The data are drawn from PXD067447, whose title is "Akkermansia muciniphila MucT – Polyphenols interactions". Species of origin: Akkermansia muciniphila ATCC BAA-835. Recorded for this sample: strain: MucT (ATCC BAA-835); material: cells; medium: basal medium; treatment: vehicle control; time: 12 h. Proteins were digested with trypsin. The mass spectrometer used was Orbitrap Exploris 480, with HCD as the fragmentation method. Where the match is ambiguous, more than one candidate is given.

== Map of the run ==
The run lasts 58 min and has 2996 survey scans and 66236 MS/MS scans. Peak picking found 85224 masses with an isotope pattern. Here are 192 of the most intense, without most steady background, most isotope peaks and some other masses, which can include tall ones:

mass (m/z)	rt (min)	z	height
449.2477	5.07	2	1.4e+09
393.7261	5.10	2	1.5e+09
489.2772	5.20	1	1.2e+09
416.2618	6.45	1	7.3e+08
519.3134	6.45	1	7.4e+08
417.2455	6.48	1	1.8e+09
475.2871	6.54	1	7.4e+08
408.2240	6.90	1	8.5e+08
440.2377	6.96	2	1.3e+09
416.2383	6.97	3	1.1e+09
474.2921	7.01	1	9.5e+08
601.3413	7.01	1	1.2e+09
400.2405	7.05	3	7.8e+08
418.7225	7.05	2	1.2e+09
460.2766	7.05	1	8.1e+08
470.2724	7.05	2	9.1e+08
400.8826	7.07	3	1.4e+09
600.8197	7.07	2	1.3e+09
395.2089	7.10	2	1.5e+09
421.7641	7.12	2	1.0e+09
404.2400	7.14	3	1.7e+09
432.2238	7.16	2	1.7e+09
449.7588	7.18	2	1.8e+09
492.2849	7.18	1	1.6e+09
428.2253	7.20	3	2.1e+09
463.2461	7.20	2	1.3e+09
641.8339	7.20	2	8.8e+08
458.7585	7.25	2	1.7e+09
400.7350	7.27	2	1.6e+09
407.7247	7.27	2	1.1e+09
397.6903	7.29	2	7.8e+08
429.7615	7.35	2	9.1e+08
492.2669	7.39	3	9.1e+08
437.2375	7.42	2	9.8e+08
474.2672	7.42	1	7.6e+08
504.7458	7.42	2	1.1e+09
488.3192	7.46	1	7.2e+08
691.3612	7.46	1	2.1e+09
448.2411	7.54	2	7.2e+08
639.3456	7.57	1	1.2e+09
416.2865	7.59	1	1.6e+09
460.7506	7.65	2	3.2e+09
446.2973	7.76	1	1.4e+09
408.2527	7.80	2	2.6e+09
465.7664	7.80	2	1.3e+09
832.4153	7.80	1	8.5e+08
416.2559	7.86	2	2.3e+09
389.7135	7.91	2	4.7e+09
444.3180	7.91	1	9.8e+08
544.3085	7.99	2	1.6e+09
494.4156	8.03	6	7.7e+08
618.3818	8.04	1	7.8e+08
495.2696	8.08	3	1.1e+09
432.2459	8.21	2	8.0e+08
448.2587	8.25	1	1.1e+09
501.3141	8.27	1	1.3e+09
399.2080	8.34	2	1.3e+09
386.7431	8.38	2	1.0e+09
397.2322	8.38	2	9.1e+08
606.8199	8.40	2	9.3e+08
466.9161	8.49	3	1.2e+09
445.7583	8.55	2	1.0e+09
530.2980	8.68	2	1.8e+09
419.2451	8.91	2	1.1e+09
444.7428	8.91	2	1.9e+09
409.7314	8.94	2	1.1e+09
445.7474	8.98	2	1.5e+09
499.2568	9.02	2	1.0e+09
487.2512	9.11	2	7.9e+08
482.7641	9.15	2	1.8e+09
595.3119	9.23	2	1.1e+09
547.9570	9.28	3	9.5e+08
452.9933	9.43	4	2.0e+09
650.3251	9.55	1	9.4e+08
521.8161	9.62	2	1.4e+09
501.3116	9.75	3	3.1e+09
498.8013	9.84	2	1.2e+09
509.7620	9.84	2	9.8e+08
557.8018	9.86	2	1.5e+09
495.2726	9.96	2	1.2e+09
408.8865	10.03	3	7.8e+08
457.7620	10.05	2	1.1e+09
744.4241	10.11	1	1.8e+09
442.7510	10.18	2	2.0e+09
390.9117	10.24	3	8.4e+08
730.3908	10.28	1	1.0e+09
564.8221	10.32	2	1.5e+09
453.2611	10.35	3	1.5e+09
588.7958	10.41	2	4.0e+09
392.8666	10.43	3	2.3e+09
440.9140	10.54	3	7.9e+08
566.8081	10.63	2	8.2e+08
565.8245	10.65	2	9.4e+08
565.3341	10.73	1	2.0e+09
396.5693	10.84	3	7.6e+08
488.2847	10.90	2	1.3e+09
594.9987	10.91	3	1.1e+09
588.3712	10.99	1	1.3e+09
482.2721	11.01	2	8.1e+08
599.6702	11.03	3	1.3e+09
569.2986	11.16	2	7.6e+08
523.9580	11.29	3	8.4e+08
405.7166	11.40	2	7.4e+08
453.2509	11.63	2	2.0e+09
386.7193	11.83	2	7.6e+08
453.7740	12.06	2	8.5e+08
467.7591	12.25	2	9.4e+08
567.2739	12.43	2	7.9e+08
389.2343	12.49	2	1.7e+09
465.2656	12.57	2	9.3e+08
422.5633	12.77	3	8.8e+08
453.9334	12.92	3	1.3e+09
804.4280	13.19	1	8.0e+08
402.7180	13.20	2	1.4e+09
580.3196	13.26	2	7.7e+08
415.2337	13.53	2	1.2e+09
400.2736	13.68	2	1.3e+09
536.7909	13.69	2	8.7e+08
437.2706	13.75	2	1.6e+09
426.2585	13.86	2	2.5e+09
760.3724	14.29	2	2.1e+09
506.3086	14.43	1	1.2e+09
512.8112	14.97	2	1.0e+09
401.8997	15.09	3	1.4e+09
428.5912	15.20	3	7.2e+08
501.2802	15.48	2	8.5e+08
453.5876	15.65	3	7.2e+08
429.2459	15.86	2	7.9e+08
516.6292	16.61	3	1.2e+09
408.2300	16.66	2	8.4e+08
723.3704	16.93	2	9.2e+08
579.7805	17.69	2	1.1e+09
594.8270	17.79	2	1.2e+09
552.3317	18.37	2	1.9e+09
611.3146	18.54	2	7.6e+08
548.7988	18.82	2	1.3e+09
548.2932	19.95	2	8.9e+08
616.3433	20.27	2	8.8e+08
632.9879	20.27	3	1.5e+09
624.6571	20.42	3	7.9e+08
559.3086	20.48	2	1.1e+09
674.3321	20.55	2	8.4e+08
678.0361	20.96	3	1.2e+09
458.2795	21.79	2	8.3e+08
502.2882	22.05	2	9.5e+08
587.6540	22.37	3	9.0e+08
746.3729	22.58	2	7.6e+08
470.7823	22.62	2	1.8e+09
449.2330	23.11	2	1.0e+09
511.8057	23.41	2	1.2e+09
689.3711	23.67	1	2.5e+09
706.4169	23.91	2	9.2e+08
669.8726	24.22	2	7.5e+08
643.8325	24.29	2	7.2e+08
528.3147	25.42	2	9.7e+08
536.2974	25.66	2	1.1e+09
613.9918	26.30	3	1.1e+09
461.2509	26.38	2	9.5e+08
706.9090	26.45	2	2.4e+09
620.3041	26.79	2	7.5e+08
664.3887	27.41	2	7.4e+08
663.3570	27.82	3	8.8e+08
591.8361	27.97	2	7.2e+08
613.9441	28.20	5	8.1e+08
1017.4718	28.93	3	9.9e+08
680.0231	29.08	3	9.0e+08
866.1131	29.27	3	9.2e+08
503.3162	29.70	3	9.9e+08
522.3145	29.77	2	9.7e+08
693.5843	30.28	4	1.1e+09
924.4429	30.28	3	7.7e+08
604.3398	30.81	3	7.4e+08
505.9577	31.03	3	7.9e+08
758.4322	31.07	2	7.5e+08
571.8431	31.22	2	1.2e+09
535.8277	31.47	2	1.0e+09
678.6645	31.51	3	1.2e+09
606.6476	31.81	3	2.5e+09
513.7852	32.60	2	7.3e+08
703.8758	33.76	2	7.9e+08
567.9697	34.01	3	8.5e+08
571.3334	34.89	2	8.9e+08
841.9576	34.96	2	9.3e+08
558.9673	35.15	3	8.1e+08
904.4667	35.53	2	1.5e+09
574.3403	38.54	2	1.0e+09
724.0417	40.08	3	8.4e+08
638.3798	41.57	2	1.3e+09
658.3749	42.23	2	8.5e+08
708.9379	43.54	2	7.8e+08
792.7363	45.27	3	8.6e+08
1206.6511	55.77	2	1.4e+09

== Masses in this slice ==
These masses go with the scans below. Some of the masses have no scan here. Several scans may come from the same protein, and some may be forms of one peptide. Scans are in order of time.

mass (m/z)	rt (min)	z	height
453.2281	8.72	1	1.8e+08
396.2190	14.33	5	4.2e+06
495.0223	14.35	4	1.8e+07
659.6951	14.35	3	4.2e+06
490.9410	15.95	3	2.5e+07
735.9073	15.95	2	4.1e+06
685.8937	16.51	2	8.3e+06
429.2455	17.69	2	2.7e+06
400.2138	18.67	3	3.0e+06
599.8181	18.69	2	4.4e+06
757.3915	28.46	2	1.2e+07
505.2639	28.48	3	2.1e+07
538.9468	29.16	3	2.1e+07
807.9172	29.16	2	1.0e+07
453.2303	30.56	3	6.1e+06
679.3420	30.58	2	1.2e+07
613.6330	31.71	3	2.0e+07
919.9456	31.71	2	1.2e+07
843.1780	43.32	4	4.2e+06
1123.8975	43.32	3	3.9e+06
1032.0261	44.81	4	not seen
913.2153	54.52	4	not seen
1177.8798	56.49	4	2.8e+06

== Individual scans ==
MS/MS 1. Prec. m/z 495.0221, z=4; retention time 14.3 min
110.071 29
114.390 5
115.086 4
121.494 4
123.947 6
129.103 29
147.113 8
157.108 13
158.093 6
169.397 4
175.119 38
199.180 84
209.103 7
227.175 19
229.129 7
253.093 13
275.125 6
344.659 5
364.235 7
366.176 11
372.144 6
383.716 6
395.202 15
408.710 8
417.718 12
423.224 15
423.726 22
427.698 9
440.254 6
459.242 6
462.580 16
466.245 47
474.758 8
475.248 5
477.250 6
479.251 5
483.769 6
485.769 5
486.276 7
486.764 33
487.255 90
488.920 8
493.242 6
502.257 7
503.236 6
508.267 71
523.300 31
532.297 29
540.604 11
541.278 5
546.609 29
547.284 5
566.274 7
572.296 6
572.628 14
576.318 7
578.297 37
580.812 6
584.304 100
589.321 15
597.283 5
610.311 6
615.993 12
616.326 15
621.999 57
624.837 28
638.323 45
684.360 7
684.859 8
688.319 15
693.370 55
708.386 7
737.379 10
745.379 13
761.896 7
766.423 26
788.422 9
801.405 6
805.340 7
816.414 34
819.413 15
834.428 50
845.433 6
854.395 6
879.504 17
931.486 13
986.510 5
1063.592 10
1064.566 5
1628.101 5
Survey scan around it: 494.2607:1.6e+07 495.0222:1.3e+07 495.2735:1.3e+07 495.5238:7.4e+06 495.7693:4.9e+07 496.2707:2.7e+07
Assignment: LLLDHHANPSLKDKYGR
Certainty: 99%
Protein: Ankyrin (Amuc_1548, B2ULI2)
Annotation: immonium H = 110.071 | y1-H2O = 157.108 | y1-NH3 = 158.093 | y1 = 175.119 | a2 = 199.180 | internal HA = 209.103 | b2 = 227.175 | internal DH = 253.093 | internal HH = 275.125 | internal LDH = 366.176 | y6 2+ = 383.716 | y3 = 395.202 | y7 2+ = 440.254 | y12 3+ = 462.580 | y8 2+ = 483.769 | internal LDHH = 503.236 | y13 3+ = 508.267 | y4 = 523.300 | y9 2+ = 532.297 | b10-NH3 2+ = 541.278 | y14 3+ = 546.609 | y10-NH3 2+ = 580.812 | y15 3+ = 584.304 | y10 2+ = 589.321 | y11-NH3 2+ = 616.326 | y16 3+ = 621.999 | y11 2+ = 624.837 | y5 = 638.323 | y12-H2O 2+ = 684.360 | y12-NH3 2+ = 684.859 | y12 2+ = 693.370 | y13 2+ = 761.896 | y6 = 766.423 | y14 2+ = 819.413 | y7 = 879.504 | y9 = 1063.592

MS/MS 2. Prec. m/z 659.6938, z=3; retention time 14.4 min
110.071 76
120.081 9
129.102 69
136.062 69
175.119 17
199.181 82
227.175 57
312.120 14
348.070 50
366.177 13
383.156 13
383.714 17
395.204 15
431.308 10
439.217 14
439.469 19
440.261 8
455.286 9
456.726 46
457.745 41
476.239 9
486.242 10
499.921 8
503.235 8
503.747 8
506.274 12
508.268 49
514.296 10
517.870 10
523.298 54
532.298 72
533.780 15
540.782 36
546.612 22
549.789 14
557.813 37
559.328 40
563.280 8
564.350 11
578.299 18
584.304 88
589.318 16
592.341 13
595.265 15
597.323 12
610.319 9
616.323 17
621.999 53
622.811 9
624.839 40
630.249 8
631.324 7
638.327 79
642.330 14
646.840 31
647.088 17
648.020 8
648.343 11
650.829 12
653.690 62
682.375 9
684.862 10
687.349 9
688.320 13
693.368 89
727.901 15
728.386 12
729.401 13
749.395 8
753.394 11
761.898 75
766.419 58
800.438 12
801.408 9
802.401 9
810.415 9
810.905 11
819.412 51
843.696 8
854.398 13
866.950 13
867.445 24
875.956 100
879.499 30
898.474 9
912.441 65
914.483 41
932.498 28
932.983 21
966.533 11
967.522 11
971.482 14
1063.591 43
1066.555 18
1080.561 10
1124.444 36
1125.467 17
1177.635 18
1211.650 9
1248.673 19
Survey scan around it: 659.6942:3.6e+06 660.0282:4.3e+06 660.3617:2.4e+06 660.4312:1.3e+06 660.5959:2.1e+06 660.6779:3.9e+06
Same neutral mass as scan 1, in a different charge state and at about the same time. Recurring here: that scan's y10 2+, y11 2+, y12 2+, y13 2+, y14 2+, y14 3+, y15 3+ and y16 3+.
Assignment: LLLDHHANPSLKDKYGR
Certainty: 99%
Protein: Ankyrin (Amuc_1548, B2ULI2)
Annotation: immonium H = 110.071 | y1 = 175.119 | a2 = 199.181 | b2 = 227.175 | internal LDH = 366.177 | y6 2+ = 383.714 | y3 = 395.204 | y7 2+ = 440.261 | b4 = 455.286 | b8 2+ = 457.745 | internal LDHH = 503.235 | b9 2+ = 506.274 | y4 = 523.298 | y9 2+ = 532.298 | b10-H2O 2+ = 540.782 | y14 3+ = 546.612 | b10 2+ = 549.789 | a5 = 564.350 | y15 3+ = 584.304 | y10 2+ = 589.318 | b5 = 592.341 | b11-H2O 2+ = 597.323 | y11-NH3 2+ = 616.323 | y16 3+ = 621.999 | y11 2+ = 624.839 | y5 = 638.327 | p-H2O 3+ = 653.690 | y12-NH3 2+ = 684.862 | y12 2+ = 693.368 | b6 = 729.401 | y6-NH3 = 749.395 | y13 2+ = 761.898 | y6 = 766.419 | b7 = 800.438 | y14-H2O 2+ = 810.415 | y14-NH3 2+ = 810.905 | y14 2+ = 819.412 | y15-H2O 2+ = 866.950 | y15-NH3 2+ = 867.445 | y15 2+ = 875.956 | y7 = 879.499 | b8 = 914.483 | y16 2+ = 932.498 | y8 = 966.533 | y9 = 1063.591 | b10-H2O = 1080.561 | y10 = 1177.635 | b11 = 1211.650 | y11 = 1248.673

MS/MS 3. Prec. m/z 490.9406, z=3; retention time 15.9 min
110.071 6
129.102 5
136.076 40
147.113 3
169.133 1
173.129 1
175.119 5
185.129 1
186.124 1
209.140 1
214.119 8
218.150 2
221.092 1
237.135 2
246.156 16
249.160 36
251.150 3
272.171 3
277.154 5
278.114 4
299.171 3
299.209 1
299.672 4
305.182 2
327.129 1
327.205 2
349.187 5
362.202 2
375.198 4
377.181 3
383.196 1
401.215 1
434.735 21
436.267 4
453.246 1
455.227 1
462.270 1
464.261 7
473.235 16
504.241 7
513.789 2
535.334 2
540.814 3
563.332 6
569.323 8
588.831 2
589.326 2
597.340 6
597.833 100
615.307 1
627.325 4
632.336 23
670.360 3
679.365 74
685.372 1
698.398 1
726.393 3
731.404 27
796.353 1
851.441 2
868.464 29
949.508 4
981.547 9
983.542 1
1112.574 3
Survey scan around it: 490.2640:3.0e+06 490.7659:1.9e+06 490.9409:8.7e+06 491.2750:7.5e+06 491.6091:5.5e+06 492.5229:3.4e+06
Assignment: IYGGVLHVKEEAR
Certainty: 99%
Protein: Uncharacterized protein (Amuc_2133, B2UPR4)
Annotation: immonium H = 110.071 | immonium Y = 136.076 | y1 = 175.119 | internal HV-CO = 209.140 | internal GGV = 214.119 | internal YG = 221.092 | internal HV = 237.135 | y2 = 246.156 | a2 = 249.160 | internal LH = 251.150 | b2 = 277.154 | internal YGG = 278.114 | internal GGVL = 327.205 | y3 = 375.198 | internal YGGV = 377.181 | y7 2+ = 434.735 | y12 3+ = 453.246 | y4 = 504.241 | y9 2+ = 540.814 | y10 2+ = 569.323 | y11-H2O 2+ = 588.831 | y11 2+ = 597.833 | y5-NH3 = 615.307 | y5 = 632.336 | y12-H2O 2+ = 670.360 | y12 2+ = 679.365 | y6 = 731.404 | y7-NH3 = 851.441 | y7 = 868.464 | y8 = 981.547

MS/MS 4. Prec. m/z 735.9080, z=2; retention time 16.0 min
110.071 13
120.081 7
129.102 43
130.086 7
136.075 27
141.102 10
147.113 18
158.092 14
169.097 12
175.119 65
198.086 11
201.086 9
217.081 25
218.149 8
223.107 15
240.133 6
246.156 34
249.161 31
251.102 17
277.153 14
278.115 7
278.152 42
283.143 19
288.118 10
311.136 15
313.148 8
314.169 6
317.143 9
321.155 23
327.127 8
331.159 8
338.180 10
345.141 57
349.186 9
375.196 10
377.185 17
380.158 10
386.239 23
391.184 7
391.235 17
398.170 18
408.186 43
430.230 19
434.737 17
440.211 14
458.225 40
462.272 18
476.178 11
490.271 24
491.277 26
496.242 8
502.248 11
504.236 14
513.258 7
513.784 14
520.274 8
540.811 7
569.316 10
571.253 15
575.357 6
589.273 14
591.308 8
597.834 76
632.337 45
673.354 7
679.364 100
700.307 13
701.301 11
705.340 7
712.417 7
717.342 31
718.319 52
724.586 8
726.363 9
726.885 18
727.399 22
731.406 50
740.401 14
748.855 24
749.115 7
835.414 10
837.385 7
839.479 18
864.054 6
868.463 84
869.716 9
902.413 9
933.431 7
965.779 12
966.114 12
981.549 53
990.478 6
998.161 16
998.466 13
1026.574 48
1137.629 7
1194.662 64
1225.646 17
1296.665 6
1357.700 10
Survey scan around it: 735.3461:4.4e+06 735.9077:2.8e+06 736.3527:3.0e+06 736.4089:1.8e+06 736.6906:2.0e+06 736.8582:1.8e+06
Same neutral mass as scan 3, in a different charge state and at about the same time. The peaks in common include scan 3's y6, y7, y7 2+, y8, y9 2+, y10 2+, y11 2+ and y12 2+.
Assignment: IYGGVLHVKEEAR
Certainty: 99%
Protein: Uncharacterized protein (Amuc_2133, B2UPR4)
Annotation: immonium H = 110.071 | immonium Y = 136.075 | y1-NH3 = 158.092 | y1 = 175.119 | internal EA = 201.086 | y2 = 246.156 | a2 = 249.161 | b2 = 277.153 | internal YGG = 278.115 | y3 = 375.196 | internal YGGV = 377.185 | y7 2+ = 434.737 | internal KEEA = 458.225 | a5 = 462.272 | b5 = 490.271 | y8 2+ = 491.277 | y4 = 504.236 | y9 2+ = 540.811 | y10 2+ = 569.316 | y11 2+ = 597.834 | y5 = 632.337 | y12 2+ = 679.364 | a7 = 712.417 | p-NH3 2+ = 727.399 | y6 = 731.406 | b7 = 740.401 | b8 = 839.479 | y7 = 868.463 | y8 = 981.549 | y10 = 1137.629 | y11 = 1194.662 | b11 = 1225.646 | y12 = 1357.700

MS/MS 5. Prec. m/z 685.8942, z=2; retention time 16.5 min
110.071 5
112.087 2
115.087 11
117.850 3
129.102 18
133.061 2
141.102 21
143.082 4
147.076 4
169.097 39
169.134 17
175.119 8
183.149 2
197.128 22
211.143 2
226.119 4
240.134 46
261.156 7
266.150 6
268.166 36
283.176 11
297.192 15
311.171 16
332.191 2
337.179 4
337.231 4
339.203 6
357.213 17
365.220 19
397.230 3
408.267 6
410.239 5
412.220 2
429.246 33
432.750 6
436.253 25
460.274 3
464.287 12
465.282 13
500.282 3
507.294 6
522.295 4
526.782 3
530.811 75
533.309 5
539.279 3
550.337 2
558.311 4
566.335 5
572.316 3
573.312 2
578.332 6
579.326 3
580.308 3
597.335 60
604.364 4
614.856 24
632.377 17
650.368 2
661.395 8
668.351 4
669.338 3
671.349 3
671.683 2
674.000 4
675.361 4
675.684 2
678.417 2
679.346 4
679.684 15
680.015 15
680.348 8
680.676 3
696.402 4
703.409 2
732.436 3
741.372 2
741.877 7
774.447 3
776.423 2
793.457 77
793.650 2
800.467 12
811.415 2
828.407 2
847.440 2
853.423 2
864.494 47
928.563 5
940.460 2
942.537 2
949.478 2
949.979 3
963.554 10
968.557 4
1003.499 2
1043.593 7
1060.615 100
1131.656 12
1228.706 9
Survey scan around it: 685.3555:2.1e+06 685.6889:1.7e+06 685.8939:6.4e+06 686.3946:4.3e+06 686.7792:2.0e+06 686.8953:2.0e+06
Assignment: unidentified

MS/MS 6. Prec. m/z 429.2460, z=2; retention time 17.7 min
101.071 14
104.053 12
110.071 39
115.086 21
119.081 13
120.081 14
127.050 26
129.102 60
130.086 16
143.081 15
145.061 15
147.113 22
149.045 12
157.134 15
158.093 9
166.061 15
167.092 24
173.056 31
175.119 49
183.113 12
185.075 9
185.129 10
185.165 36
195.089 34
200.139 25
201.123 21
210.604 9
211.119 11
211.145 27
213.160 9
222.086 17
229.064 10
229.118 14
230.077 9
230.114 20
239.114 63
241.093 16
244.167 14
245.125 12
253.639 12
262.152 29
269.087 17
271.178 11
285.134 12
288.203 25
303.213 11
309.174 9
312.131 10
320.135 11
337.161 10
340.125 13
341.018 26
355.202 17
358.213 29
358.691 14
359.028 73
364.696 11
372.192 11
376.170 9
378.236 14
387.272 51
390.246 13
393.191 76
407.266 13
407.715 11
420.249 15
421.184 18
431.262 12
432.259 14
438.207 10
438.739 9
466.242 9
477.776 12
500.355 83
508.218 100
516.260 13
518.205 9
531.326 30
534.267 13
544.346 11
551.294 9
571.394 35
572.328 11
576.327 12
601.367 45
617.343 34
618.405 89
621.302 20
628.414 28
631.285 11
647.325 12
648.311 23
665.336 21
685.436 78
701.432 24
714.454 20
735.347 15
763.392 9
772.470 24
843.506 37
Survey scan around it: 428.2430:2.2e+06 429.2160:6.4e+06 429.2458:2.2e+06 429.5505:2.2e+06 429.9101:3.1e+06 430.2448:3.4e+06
Assignment: GDGGALVIR
Certainty: 99%
Protein: Uncharacterized protein (Amuc_2133, B2UPR4)
Annotation: a2 = 145.061 | y1-NH3 = 158.093 | b2 = 173.056 | y1 = 175.119 | b3 = 230.077 | b4-H2O = 269.087 | y2-NH3 = 271.178 | y2 = 288.203 | b5-H2O = 340.125 | y3 = 387.272 | y4 = 500.355 | y5 = 571.394 | y6 = 628.414 | y7 = 685.436
Further peaks fit a co-eluting peptide: QAHTLNIDMSR, charge 3, m/z 429.22; its peaks: y2 = 262.152 | b3 = 337.161 | y3 = 393.191 | b4 = 438.207 | y4 = 508.218 | b5 = 551.294 | y5 = 621.302 | b6 = 665.336 | y6 = 735.347

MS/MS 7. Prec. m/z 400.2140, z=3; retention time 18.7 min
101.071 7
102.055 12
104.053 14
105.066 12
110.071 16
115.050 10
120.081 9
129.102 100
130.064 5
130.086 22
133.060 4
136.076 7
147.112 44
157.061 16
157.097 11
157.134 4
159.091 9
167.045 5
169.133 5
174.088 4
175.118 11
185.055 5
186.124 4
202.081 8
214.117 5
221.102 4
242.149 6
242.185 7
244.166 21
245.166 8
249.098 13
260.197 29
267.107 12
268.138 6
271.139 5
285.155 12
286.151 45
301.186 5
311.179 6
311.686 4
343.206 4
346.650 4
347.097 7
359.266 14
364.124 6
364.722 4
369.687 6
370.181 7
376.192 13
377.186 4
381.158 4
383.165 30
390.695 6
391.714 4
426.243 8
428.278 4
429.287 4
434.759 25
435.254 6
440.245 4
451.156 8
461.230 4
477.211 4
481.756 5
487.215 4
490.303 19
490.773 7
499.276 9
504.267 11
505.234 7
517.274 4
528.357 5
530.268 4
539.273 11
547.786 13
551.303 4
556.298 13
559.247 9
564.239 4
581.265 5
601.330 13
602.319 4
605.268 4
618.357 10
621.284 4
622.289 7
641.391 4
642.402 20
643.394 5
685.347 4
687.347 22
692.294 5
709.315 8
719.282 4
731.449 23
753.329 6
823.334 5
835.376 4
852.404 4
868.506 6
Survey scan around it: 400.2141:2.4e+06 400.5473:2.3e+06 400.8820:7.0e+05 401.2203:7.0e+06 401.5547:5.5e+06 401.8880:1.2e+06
Assignment: SNEHLQMVLK
Certainty: 99%
Protein: Ankyrin (Amuc_1548, B2ULI2)
Annotation: immonium Q = 101.071 | immonium E = 102.055 | immonium M = 104.053 | immonium H = 110.071 | y1-H2O = 129.102 | y1-NH3 = 130.086 | y1 = 147.112 | a2 = 174.088 | b2-NH3 = 185.055 | b2 = 202.081 | y2-H2O = 242.185 | y2 = 260.197 | b6-NH3 2+ = 346.650 | y3 = 359.266 | y7-NH3 2+ = 426.243 | y7 2+ = 434.759 | b4-NH3 = 451.156 | y4 = 490.303 | y8 2+ = 499.276 | y9-NH3 2+ = 547.786 | y9 2+ = 556.298 | b5-NH3 = 564.239 | b5 = 581.265 | y5-NH3 = 601.330 | y5 = 618.357 | b6-NH3 = 692.294 | b6 = 709.315 | y6 = 731.449 | b7-NH3 = 823.334 | y7 = 868.506

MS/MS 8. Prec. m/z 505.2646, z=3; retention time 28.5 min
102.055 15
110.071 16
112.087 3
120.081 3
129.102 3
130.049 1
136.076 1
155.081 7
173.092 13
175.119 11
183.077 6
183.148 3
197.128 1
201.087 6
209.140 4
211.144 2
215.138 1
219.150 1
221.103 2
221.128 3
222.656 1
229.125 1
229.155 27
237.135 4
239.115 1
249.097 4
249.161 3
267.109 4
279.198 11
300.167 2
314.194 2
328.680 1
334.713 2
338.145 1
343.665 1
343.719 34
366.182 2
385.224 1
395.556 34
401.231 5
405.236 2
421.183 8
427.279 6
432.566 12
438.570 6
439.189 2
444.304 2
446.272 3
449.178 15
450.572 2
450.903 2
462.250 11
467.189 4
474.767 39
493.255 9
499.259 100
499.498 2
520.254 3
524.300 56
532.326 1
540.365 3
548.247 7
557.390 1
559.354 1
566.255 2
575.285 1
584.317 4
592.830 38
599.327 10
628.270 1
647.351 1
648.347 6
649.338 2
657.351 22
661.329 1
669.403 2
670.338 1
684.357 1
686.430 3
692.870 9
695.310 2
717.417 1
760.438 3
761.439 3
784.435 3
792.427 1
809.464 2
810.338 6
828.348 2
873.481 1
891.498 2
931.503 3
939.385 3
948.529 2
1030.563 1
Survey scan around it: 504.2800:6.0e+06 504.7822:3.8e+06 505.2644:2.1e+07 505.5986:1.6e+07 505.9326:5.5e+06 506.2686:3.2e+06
Assignment: EAEHVFDELLRR
Certainty: 99%
Protein: Uncharacterized protein (Amuc_2133, B2UPR4)
Annotation: a1 = 102.055 | immonium H = 110.071 | immonium R-NH3 = 112.087 | immonium F = 120.081 | a2 = 173.092 | y1 = 175.119 | b2-H2O = 183.077 | b2 = 201.087 | internal HV-CO = 209.140 | y3 2+ = 222.656 | internal HV = 237.135 | internal EH-CO = 239.115 | internal EH-H2O = 249.097 | internal EH = 267.109 | y4 2+ = 279.198 | y2-NH3 = 314.194 | y5-H2O 2+ = 334.713 | internal AEH = 338.145 | y5 2+ = 343.719 | y9 3+ = 395.556 | y6 2+ = 401.231 | y3-NH3 = 427.279 | y10 3+ = 438.570 | y3 = 444.304 | b4-H2O = 449.178 | y11 3+ = 462.250 | b4 = 467.189 | y7 2+ = 474.767 | p-H2O 3+ = 499.259 | y8 2+ = 524.300 | y4-NH3 = 540.365 | b5-H2O = 548.247 | y4 = 557.390 | b5 = 566.255 | y9-NH3 2+ = 584.317 | y9 2+ = 592.830 | y10-H2O 2+ = 648.347 | y10 2+ = 657.351 | b11-H2O 2+ = 661.329 | y5-NH3 = 669.403 | b11 2+ = 670.338 | y11-NH3 2+ = 684.357 | y5 = 686.430 | y11 2+ = 692.870 | b6-H2O = 695.310 | y6-NH3 = 784.435 | b7-H2O = 810.338 | b7 = 828.348 | y7-NH3 = 931.503 | b8-H2O = 939.385 | y7 = 948.529 | y8-NH3 = 1030.563

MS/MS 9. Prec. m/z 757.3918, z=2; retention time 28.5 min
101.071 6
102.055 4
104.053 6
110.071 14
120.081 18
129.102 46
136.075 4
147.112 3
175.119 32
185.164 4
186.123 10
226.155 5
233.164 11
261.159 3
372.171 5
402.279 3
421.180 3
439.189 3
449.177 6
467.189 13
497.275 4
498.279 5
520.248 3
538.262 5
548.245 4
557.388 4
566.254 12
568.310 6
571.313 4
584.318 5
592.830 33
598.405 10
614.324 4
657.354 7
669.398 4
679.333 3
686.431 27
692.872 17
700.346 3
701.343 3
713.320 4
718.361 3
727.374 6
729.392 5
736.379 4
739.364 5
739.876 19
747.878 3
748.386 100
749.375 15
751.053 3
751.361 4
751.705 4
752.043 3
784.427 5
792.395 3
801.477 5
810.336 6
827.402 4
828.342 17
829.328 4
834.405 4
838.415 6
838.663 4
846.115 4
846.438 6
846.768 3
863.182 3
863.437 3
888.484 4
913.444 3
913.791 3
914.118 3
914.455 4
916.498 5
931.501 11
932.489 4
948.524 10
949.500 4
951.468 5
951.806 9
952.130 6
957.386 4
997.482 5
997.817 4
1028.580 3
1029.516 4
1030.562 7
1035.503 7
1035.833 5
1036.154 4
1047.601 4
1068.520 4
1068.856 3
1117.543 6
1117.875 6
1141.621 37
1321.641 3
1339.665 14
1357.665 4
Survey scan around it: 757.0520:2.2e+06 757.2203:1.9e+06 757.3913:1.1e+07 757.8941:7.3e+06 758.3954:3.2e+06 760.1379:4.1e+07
Same neutral mass as scan 8, in a different charge state and at about the same time. Recurring here: that scan's b7, y1, y4, y5, y7, y9 2+, y10 2+ and y11 2+.
Assignment: EAEHVFDELLRR
Certainty: 99%
Protein: Uncharacterized protein (Amuc_2133, B2UPR4)
Annotation: a1 = 102.055 | immonium H = 110.071 | immonium F = 120.081 | y1 = 175.119 | b4-H2O = 449.177 | b4 = 467.189 | a5 = 538.262 | b5-H2O = 548.245 | y4 = 557.388 | b5 = 566.254 | y9-NH3 2+ = 584.318 | y9 2+ = 592.830 | y10 2+ = 657.354 | y5-NH3 = 669.398 | y5 = 686.431 | y11 2+ = 692.872 | b6 = 713.320 | p-H2O 2+ = 748.386 | y6-NH3 = 784.427 | b7-H2O = 810.336 | b7 = 828.342 | y7-NH3 = 931.501 | y7 = 948.524 | b8 = 957.386 | y8-NH3 = 1030.562 | y8 = 1047.601 | b11-H2O = 1321.641 | b11 = 1339.665

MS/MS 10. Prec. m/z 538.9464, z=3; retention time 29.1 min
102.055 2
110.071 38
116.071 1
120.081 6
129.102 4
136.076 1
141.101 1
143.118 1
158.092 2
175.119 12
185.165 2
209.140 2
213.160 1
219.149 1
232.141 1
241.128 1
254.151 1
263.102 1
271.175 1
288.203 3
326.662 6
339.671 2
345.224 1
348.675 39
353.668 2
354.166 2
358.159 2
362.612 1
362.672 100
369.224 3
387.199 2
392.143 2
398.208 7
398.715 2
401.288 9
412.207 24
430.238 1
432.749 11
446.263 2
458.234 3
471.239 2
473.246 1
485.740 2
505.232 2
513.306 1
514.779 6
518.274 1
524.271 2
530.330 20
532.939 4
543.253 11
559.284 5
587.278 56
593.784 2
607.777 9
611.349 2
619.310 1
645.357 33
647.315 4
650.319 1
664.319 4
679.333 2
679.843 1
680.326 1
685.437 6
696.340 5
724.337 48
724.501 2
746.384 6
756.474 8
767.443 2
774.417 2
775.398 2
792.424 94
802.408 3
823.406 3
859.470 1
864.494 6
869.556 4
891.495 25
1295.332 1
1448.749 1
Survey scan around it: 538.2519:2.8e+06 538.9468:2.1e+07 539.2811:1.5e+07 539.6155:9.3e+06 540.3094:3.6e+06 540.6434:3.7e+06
Assignment: TREAEHVFDELLR
Certainty: 99%
Protein: Uncharacterized protein (Amuc_2133, B2UPR4)
Annotation: immonium E = 102.055 | immonium H = 110.071 | immonium F = 120.081 | y1-NH3 = 158.092 | y1 = 175.119 | b2-NH3 = 241.128 | internal FD = 263.102 | y2-NH3 = 271.175 | y2 = 288.203 | b6-H2O 2+ = 353.668 | internal DEL = 358.159 | b6 2+ = 362.672 | b3 = 387.199 | internal FDE = 392.143 | y3 = 401.288 | b7 2+ = 412.207 | a4 = 430.238 | b4 = 458.234 | b8 2+ = 485.740 | internal FDEL = 505.232 | y4-NH3 = 513.306 | y8 2+ = 514.779 | y4 = 530.330 | p-H2O 3+ = 532.939 | b9 2+ = 543.253 | a5 = 559.284 | b5 = 587.278 | b10 2+ = 607.777 | y5 = 645.357 | b11 2+ = 664.319 | a6 = 696.340 | b6 = 724.337 | y6-H2O = 774.417 | y6-NH3 = 775.398 | y6 = 792.424 | b7 = 823.406 | y7 = 891.495
Further peaks fit a co-eluting peptide: KFGGQEVIAGNIIIR, charge 3, m/z 538.98; its peaks: b5 = 518.274 | b6 = 647.315 | y6 = 685.437 | b7 = 746.384 | y7 = 756.474 | b8 = 859.470 | y8 = 869.556

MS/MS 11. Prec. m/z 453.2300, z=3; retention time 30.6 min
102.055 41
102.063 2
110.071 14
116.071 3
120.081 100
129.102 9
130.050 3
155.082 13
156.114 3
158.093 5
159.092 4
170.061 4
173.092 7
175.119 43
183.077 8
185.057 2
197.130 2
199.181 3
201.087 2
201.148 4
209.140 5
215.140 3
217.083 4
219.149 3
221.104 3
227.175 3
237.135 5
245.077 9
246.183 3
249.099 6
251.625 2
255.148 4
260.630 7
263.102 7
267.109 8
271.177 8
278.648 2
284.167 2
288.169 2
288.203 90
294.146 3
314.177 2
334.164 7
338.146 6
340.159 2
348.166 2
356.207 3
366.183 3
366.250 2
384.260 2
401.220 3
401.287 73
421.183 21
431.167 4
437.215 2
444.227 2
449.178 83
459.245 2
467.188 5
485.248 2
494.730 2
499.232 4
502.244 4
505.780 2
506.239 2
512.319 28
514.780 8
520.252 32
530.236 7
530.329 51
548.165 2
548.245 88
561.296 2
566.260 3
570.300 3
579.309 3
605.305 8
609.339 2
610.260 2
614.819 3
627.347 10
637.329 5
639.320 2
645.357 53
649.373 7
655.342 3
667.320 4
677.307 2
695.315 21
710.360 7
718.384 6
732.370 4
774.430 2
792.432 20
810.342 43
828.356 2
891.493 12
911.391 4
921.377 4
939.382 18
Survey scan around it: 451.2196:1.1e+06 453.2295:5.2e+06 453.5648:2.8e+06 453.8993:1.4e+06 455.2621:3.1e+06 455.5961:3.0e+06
Compared with scan 9, the neutral mass is about 156.10 Da lighter. Shared peaks include scan 9's b4, b5, b7 and y1. Shifted by that mass, divided by the ion's charge: that scan's y4 to 401.287 (y3 here), y5 to 530.329 (y4 here), y7 to 792.432 (y6 here), y8 to 891.493 (y7 here), y9 2+ to 514.780 (y8 2+ here).
Assignment: EAEHVFDELLR
Certainty: 99%
Protein: Uncharacterized protein (Amuc_2133, B2UPR4)
Annotation: a1 = 102.055 | immonium H = 110.071 | immonium F = 120.081 | y1-NH3 = 158.093 | a2 = 173.092 | y1 = 175.119 | b2-H2O = 183.077 | internal LL-CO = 199.181 | b2 = 201.087 | y3 2+ = 201.148 | internal HV-CO = 209.140 | internal DE-CO = 217.083 | internal LL = 227.175 | internal HV = 237.135 | internal DE = 245.077 | internal EH-H2O = 249.099 | internal FD = 263.102 | internal EH = 267.109 | y2-NH3 = 271.177 | y2 = 288.203 | y5-H2O 2+ = 314.177 | internal AEH = 338.146 | y3-NH3 = 384.260 | y3 = 401.287 | internal AEHV = 437.215 | b4-H2O = 449.178 | b4 = 467.188 | internal HVFD = 499.232 | y8-H2O 2+ = 505.780 | y4-H2O = 512.319 | y8 2+ = 514.780 | y4 = 530.329 | b5-H2O = 548.245 | b5 = 566.260 | y9-H2O 2+ = 570.300 | y10 2+ = 614.819 | y5-H2O = 627.347 | y5 = 645.357 | b6-H2O = 695.315 | y6 = 792.432 | b7-H2O = 810.342 | b7 = 828.356 | y7 = 891.493 | b8-H2O = 939.382

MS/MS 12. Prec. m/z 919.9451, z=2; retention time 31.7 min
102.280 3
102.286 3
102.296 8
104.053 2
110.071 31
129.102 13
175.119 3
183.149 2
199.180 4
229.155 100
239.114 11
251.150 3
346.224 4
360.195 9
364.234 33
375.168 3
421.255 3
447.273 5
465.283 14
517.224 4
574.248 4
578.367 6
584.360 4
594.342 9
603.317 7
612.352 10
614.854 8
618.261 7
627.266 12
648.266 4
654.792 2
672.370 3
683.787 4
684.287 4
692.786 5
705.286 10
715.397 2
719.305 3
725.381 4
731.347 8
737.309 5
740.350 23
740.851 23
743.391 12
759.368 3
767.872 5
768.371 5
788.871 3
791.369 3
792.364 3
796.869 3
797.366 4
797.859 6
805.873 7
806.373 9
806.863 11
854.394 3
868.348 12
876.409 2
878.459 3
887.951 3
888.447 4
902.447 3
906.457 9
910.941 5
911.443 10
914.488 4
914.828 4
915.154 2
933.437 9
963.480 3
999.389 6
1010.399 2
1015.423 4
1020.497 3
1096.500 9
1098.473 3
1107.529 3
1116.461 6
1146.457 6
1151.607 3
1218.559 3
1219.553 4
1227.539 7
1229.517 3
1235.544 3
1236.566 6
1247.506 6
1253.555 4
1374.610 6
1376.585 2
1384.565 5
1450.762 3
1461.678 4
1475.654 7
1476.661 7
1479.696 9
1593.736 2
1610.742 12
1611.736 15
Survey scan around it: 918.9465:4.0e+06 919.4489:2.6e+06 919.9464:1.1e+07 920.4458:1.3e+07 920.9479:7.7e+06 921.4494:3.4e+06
Assignment: LLHTFMYGGSEKDMPI
Certainty: 99%
Protein: Uncharacterized protein (Amuc_2133, B2UPR4)
Annotation: immonium M = 104.053 | immonium H = 110.071 | a2 = 199.180 | y2 = 229.155 | internal HT = 239.114 | internal LH = 251.150 | b3-H2O = 346.224 | y3 = 360.195 | b3 = 364.234 | internal KDM = 375.168 | b4-H2O = 447.273 | b4 = 465.283 | internal HTFM = 517.224 | a5 = 584.360 | b5-H2O = 594.342 | y5 = 603.317 | b5 = 612.352 | a6 = 715.397 | b6-H2O = 725.381 | b13-H2O 2+ = 731.347 | b13 2+ = 740.350 | b13 2+ M+1 = 740.851 | b6 = 743.391 | b14-H2O 2+ = 796.869 | b14-H2O 2+ M+1 = 797.366 | y14-H2O 2+ = 797.859 | b14 2+ = 805.873 | b14 2+ M+1 = 806.373 | y14 2+ = 806.863 | b15 2+ = 854.394 | y8 = 876.409 | a7 = 878.459 | b7-H2O = 888.447 | b7 = 906.457 | p-H2O 2+ = 910.941 | p-H2O 2+ M+1 = 911.443 | y9 = 933.437 | b8 = 963.480 | b9 = 1020.497 | y10 = 1096.500 | b10 = 1107.529 | b11-H2O = 1218.559 | b11-H2O M+1 = 1219.553 | y11 = 1227.539 | b11 = 1236.566 | y12 = 1374.610 | b13-H2O = 1461.678 | y13 = 1475.654 | y13 M+1 = 1476.661 | b13 = 1479.696 | b14 = 1610.742 | b14 M+1 = 1611.736

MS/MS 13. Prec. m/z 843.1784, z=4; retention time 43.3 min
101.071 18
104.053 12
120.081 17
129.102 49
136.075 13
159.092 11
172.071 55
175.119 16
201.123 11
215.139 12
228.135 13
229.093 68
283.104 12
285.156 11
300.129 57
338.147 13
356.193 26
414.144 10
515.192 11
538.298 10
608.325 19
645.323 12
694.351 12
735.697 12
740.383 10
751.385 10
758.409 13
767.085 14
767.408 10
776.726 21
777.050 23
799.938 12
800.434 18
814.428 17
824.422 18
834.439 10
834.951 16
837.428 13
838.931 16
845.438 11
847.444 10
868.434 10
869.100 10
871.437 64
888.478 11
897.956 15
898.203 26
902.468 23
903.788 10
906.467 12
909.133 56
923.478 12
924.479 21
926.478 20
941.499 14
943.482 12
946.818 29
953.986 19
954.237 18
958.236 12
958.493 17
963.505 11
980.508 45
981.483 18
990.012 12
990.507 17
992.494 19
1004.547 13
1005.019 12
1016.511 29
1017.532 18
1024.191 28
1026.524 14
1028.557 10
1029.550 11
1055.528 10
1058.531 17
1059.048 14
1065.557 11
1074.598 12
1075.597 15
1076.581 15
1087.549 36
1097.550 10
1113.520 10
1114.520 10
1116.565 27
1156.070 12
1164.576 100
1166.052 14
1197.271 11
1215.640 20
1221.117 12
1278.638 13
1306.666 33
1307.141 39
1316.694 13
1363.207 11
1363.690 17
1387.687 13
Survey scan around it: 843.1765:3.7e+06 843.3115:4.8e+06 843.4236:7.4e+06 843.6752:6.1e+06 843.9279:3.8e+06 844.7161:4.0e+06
Assignment: NGGAMTLLGNLPDHMTVFLGDKANGSLEINGGR
Certainty: 90%
Protein: Uncharacterized protein (Amuc_2133, B2UPR4)
Annotation: immonium M = 104.053 | immonium F = 120.081 | b2 = 172.071 | y1 = 175.119 | internal TV = 201.123 | internal TL = 215.139 | internal NL = 228.135 | b3 = 229.093 | b4-NH3 = 283.104 | internal LGN = 285.156 | b4 = 300.129 | b5-NH3 = 414.144 | b6-NH3 = 515.192 | y12 2+ = 608.325 | y6 = 645.323 | y14 2+ = 694.351 | b8-H2O = 740.383 | y7 = 758.409 | y22 3+ = 776.726 | y23 3+ = 814.428 | y16 2+ = 824.422 | p-NH3 4+ = 838.931 | y8 = 845.438 | b26 3+ = 871.437 | y9 = 902.468 | b27 3+ = 909.133 | y18 2+ = 924.479 | y27 3+ = 946.818 | y28 3+ = 980.508 | y19-NH3 2+ = 981.483 | y19 2+ = 990.012 | y19 2+ M+1 = 990.507 | y10 = 1016.511 | y29 3+ = 1024.191 | y20 2+ = 1058.531 | y11 = 1087.549 | y22-NH3 2+ = 1156.070 | y22 2+ = 1164.576 | y12 = 1215.640 | y23 2+ = 1221.117 | y25 2+ = 1306.666 | y26 2+ = 1363.207 | y14 = 1387.687

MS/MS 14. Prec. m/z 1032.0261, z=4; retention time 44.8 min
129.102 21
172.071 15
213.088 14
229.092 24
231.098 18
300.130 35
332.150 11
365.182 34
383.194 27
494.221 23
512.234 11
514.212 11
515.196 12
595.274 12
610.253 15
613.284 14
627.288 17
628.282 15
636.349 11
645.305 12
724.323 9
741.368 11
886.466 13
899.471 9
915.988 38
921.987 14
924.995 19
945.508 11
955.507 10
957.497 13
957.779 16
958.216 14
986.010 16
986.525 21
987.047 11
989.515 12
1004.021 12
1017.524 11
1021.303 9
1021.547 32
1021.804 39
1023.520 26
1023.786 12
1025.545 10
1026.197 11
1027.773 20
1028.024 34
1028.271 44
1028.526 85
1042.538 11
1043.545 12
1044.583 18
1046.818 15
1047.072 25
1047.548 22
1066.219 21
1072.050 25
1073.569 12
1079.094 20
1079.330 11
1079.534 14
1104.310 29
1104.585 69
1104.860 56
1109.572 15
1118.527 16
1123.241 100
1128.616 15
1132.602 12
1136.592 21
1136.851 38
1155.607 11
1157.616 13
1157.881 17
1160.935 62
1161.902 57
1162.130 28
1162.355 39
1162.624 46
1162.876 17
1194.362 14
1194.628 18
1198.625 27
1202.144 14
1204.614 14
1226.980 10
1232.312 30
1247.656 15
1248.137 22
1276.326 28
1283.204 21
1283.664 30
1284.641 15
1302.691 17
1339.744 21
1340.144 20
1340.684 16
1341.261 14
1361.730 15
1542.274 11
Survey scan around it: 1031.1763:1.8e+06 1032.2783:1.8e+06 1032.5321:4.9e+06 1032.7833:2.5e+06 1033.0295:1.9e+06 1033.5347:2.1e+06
Against scan 13, the neutral mass is about 755.39 Da heavier. The peaks in common include that scan's b2, b3 and b4. Moved by the same mass, divided by the ion's charge: scan 13's y14 2+ to 1072.050 (y21 2+ here), y16 2+ to 1202.144 (y23 2+ here), y22 2+ to 1542.274 (y29 2+ here), y22 3+ to 1028.526 (y29 3+ here), y23 3+ to 1066.219 (y30 3+ here).
Assignment: NGGAMTLLGNLPDHMTVFLGDKANGSLEINGGRLLMGQGR
Certainty: 90%
Protein: Uncharacterized protein (Amuc_2133, B2UPR4)
Annotation: b2 = 172.071 | b3 = 229.092 | b4 = 300.130 | b6-H2O = 514.212 | b6-NH3 = 515.196 | b7-H2O = 627.288 | b7-NH3 = 628.282 | y12 2+ = 636.349 | b7 = 645.305 | b8-NH3 = 741.368 | y17 2+ = 886.466 | y18 2+ = 921.987 | p-NH3 4+ = 1027.773 | p-NH3 4+ M+1 = 1028.024 | p-NH3 4+ M+2 = 1028.271 | y29 3+ = 1028.526 | b11 = 1042.538 | y20 2+ = 1043.545 | y10 = 1044.583 | y30 3+ = 1066.219 | y21 2+ = 1072.050 | y32 3+ = 1123.241 | y22 2+ = 1128.616 | y33 3+ = 1160.935 | y34 3+ = 1198.625 | y23 2+ = 1202.144 | y35 3+ = 1232.312 | y29 2+ = 1542.274

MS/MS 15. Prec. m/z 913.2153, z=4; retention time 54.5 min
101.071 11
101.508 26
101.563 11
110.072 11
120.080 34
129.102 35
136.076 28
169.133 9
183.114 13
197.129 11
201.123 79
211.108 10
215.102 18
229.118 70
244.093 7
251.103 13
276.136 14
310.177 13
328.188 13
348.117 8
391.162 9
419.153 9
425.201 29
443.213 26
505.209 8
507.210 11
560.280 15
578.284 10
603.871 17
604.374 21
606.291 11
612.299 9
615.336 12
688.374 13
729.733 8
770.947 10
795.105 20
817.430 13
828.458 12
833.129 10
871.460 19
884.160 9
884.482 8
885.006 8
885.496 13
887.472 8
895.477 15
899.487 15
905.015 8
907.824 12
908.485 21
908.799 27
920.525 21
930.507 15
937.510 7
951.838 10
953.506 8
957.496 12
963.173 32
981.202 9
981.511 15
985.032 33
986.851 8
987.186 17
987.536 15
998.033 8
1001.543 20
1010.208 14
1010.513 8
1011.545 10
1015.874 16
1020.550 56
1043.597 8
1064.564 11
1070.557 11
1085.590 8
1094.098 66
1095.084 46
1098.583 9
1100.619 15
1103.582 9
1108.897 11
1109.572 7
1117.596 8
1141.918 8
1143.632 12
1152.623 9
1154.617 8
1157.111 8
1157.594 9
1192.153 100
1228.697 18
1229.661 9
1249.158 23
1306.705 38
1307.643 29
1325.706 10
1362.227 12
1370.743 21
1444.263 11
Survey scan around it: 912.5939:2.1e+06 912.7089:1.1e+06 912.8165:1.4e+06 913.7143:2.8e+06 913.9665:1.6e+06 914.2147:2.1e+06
Assignment: none found

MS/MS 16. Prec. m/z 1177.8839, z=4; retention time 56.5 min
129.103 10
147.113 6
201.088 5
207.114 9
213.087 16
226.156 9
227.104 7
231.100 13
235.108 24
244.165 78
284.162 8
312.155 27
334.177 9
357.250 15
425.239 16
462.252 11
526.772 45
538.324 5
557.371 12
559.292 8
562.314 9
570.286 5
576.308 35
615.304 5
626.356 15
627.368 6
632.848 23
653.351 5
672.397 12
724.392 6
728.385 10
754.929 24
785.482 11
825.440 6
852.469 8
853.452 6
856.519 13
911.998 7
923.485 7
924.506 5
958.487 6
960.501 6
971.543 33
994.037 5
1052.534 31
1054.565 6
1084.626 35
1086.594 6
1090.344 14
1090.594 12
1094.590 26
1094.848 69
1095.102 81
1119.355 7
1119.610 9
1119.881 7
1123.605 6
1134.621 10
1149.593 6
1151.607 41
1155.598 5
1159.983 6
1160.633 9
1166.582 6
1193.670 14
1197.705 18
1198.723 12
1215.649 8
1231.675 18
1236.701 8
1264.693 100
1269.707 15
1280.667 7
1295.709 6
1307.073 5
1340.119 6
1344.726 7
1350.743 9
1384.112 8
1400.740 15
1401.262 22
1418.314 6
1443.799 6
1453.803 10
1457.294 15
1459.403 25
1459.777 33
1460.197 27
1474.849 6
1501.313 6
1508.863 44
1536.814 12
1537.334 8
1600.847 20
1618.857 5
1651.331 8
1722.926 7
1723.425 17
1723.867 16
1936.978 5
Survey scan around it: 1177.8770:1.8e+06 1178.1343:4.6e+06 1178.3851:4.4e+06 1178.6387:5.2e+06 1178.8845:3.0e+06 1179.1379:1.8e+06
Assignment: unassigned

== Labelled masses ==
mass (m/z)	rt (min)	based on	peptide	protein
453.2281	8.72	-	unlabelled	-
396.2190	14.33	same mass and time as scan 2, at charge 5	LLLDHHANPSLKDKYGR	Ankyrin (B2ULI2)
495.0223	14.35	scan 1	LLLDHHANPSLKDKYGR	Ankyrin (B2ULI2)
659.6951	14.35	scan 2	LLLDHHANPSLKDKYGR	Ankyrin (B2ULI2)
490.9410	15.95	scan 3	IYGGVLHVKEEAR	Uncharacterized protein (B2UPR4)
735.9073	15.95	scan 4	IYGGVLHVKEEAR	Uncharacterized protein (B2UPR4)
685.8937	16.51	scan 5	unlabelled	-
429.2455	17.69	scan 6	GDGGALVIR	Uncharacterized protein (B2UPR4)
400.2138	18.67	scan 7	SNEHLQMVLK	Ankyrin (B2ULI2)
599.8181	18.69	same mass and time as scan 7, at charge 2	SNEHLQMVLK	Ankyrin (B2ULI2)
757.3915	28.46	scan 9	EAEHVFDELLRR	Uncharacterized protein (B2UPR4)
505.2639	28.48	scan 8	EAEHVFDELLRR	Uncharacterized protein (B2UPR4)
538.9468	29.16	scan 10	TREAEHVFDELLR	Uncharacterized protein (B2UPR4)
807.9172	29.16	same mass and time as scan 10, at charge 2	TREAEHVFDELLR	Uncharacterized protein (B2UPR4)
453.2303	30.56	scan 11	EAEHVFDELLR	Uncharacterized protein (B2UPR4)
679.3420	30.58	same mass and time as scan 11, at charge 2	EAEHVFDELLR	Uncharacterized protein (B2UPR4)
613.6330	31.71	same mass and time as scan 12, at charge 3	LLHTFMYGGSEKDMPI	Uncharacterized protein (B2UPR4)
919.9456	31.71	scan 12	LLHTFMYGGSEKDMPI	Uncharacterized protein (B2UPR4)
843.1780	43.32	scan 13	NGGAMTLLGNLPDHMTVFLGDKANGSLEINGGR	Uncharacterized protein (B2UPR4)
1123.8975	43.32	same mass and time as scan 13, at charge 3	NGGAMTLLGNLPDHMTVFLGDKANGSLEINGGR	Uncharacterized protein (B2UPR4)
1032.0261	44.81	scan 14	NGGAMTLLGNLPDHMTVFLGDKANGSLEINGGRLLMGQGR	Uncharacterized protein (B2UPR4)
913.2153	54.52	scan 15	unlabelled	-
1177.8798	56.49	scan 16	unlabelled	-

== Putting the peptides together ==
- Scans 1, 2 and 7: 2 peptides of Ankyrin (Amuc_1548, B2ULI2). These scans cover residues 402-418 and 428-437 of its 453 residues.
- Scans 3, 4, 6, 8, 9, 10, 11, 12, 13 and 14: 8 peptides of Uncharacterized protein (Amuc_2133, B2UPR4). These scans cover residues 82-121, 173-185, 220-228, 239-252 and 300-315 of its 315 residues.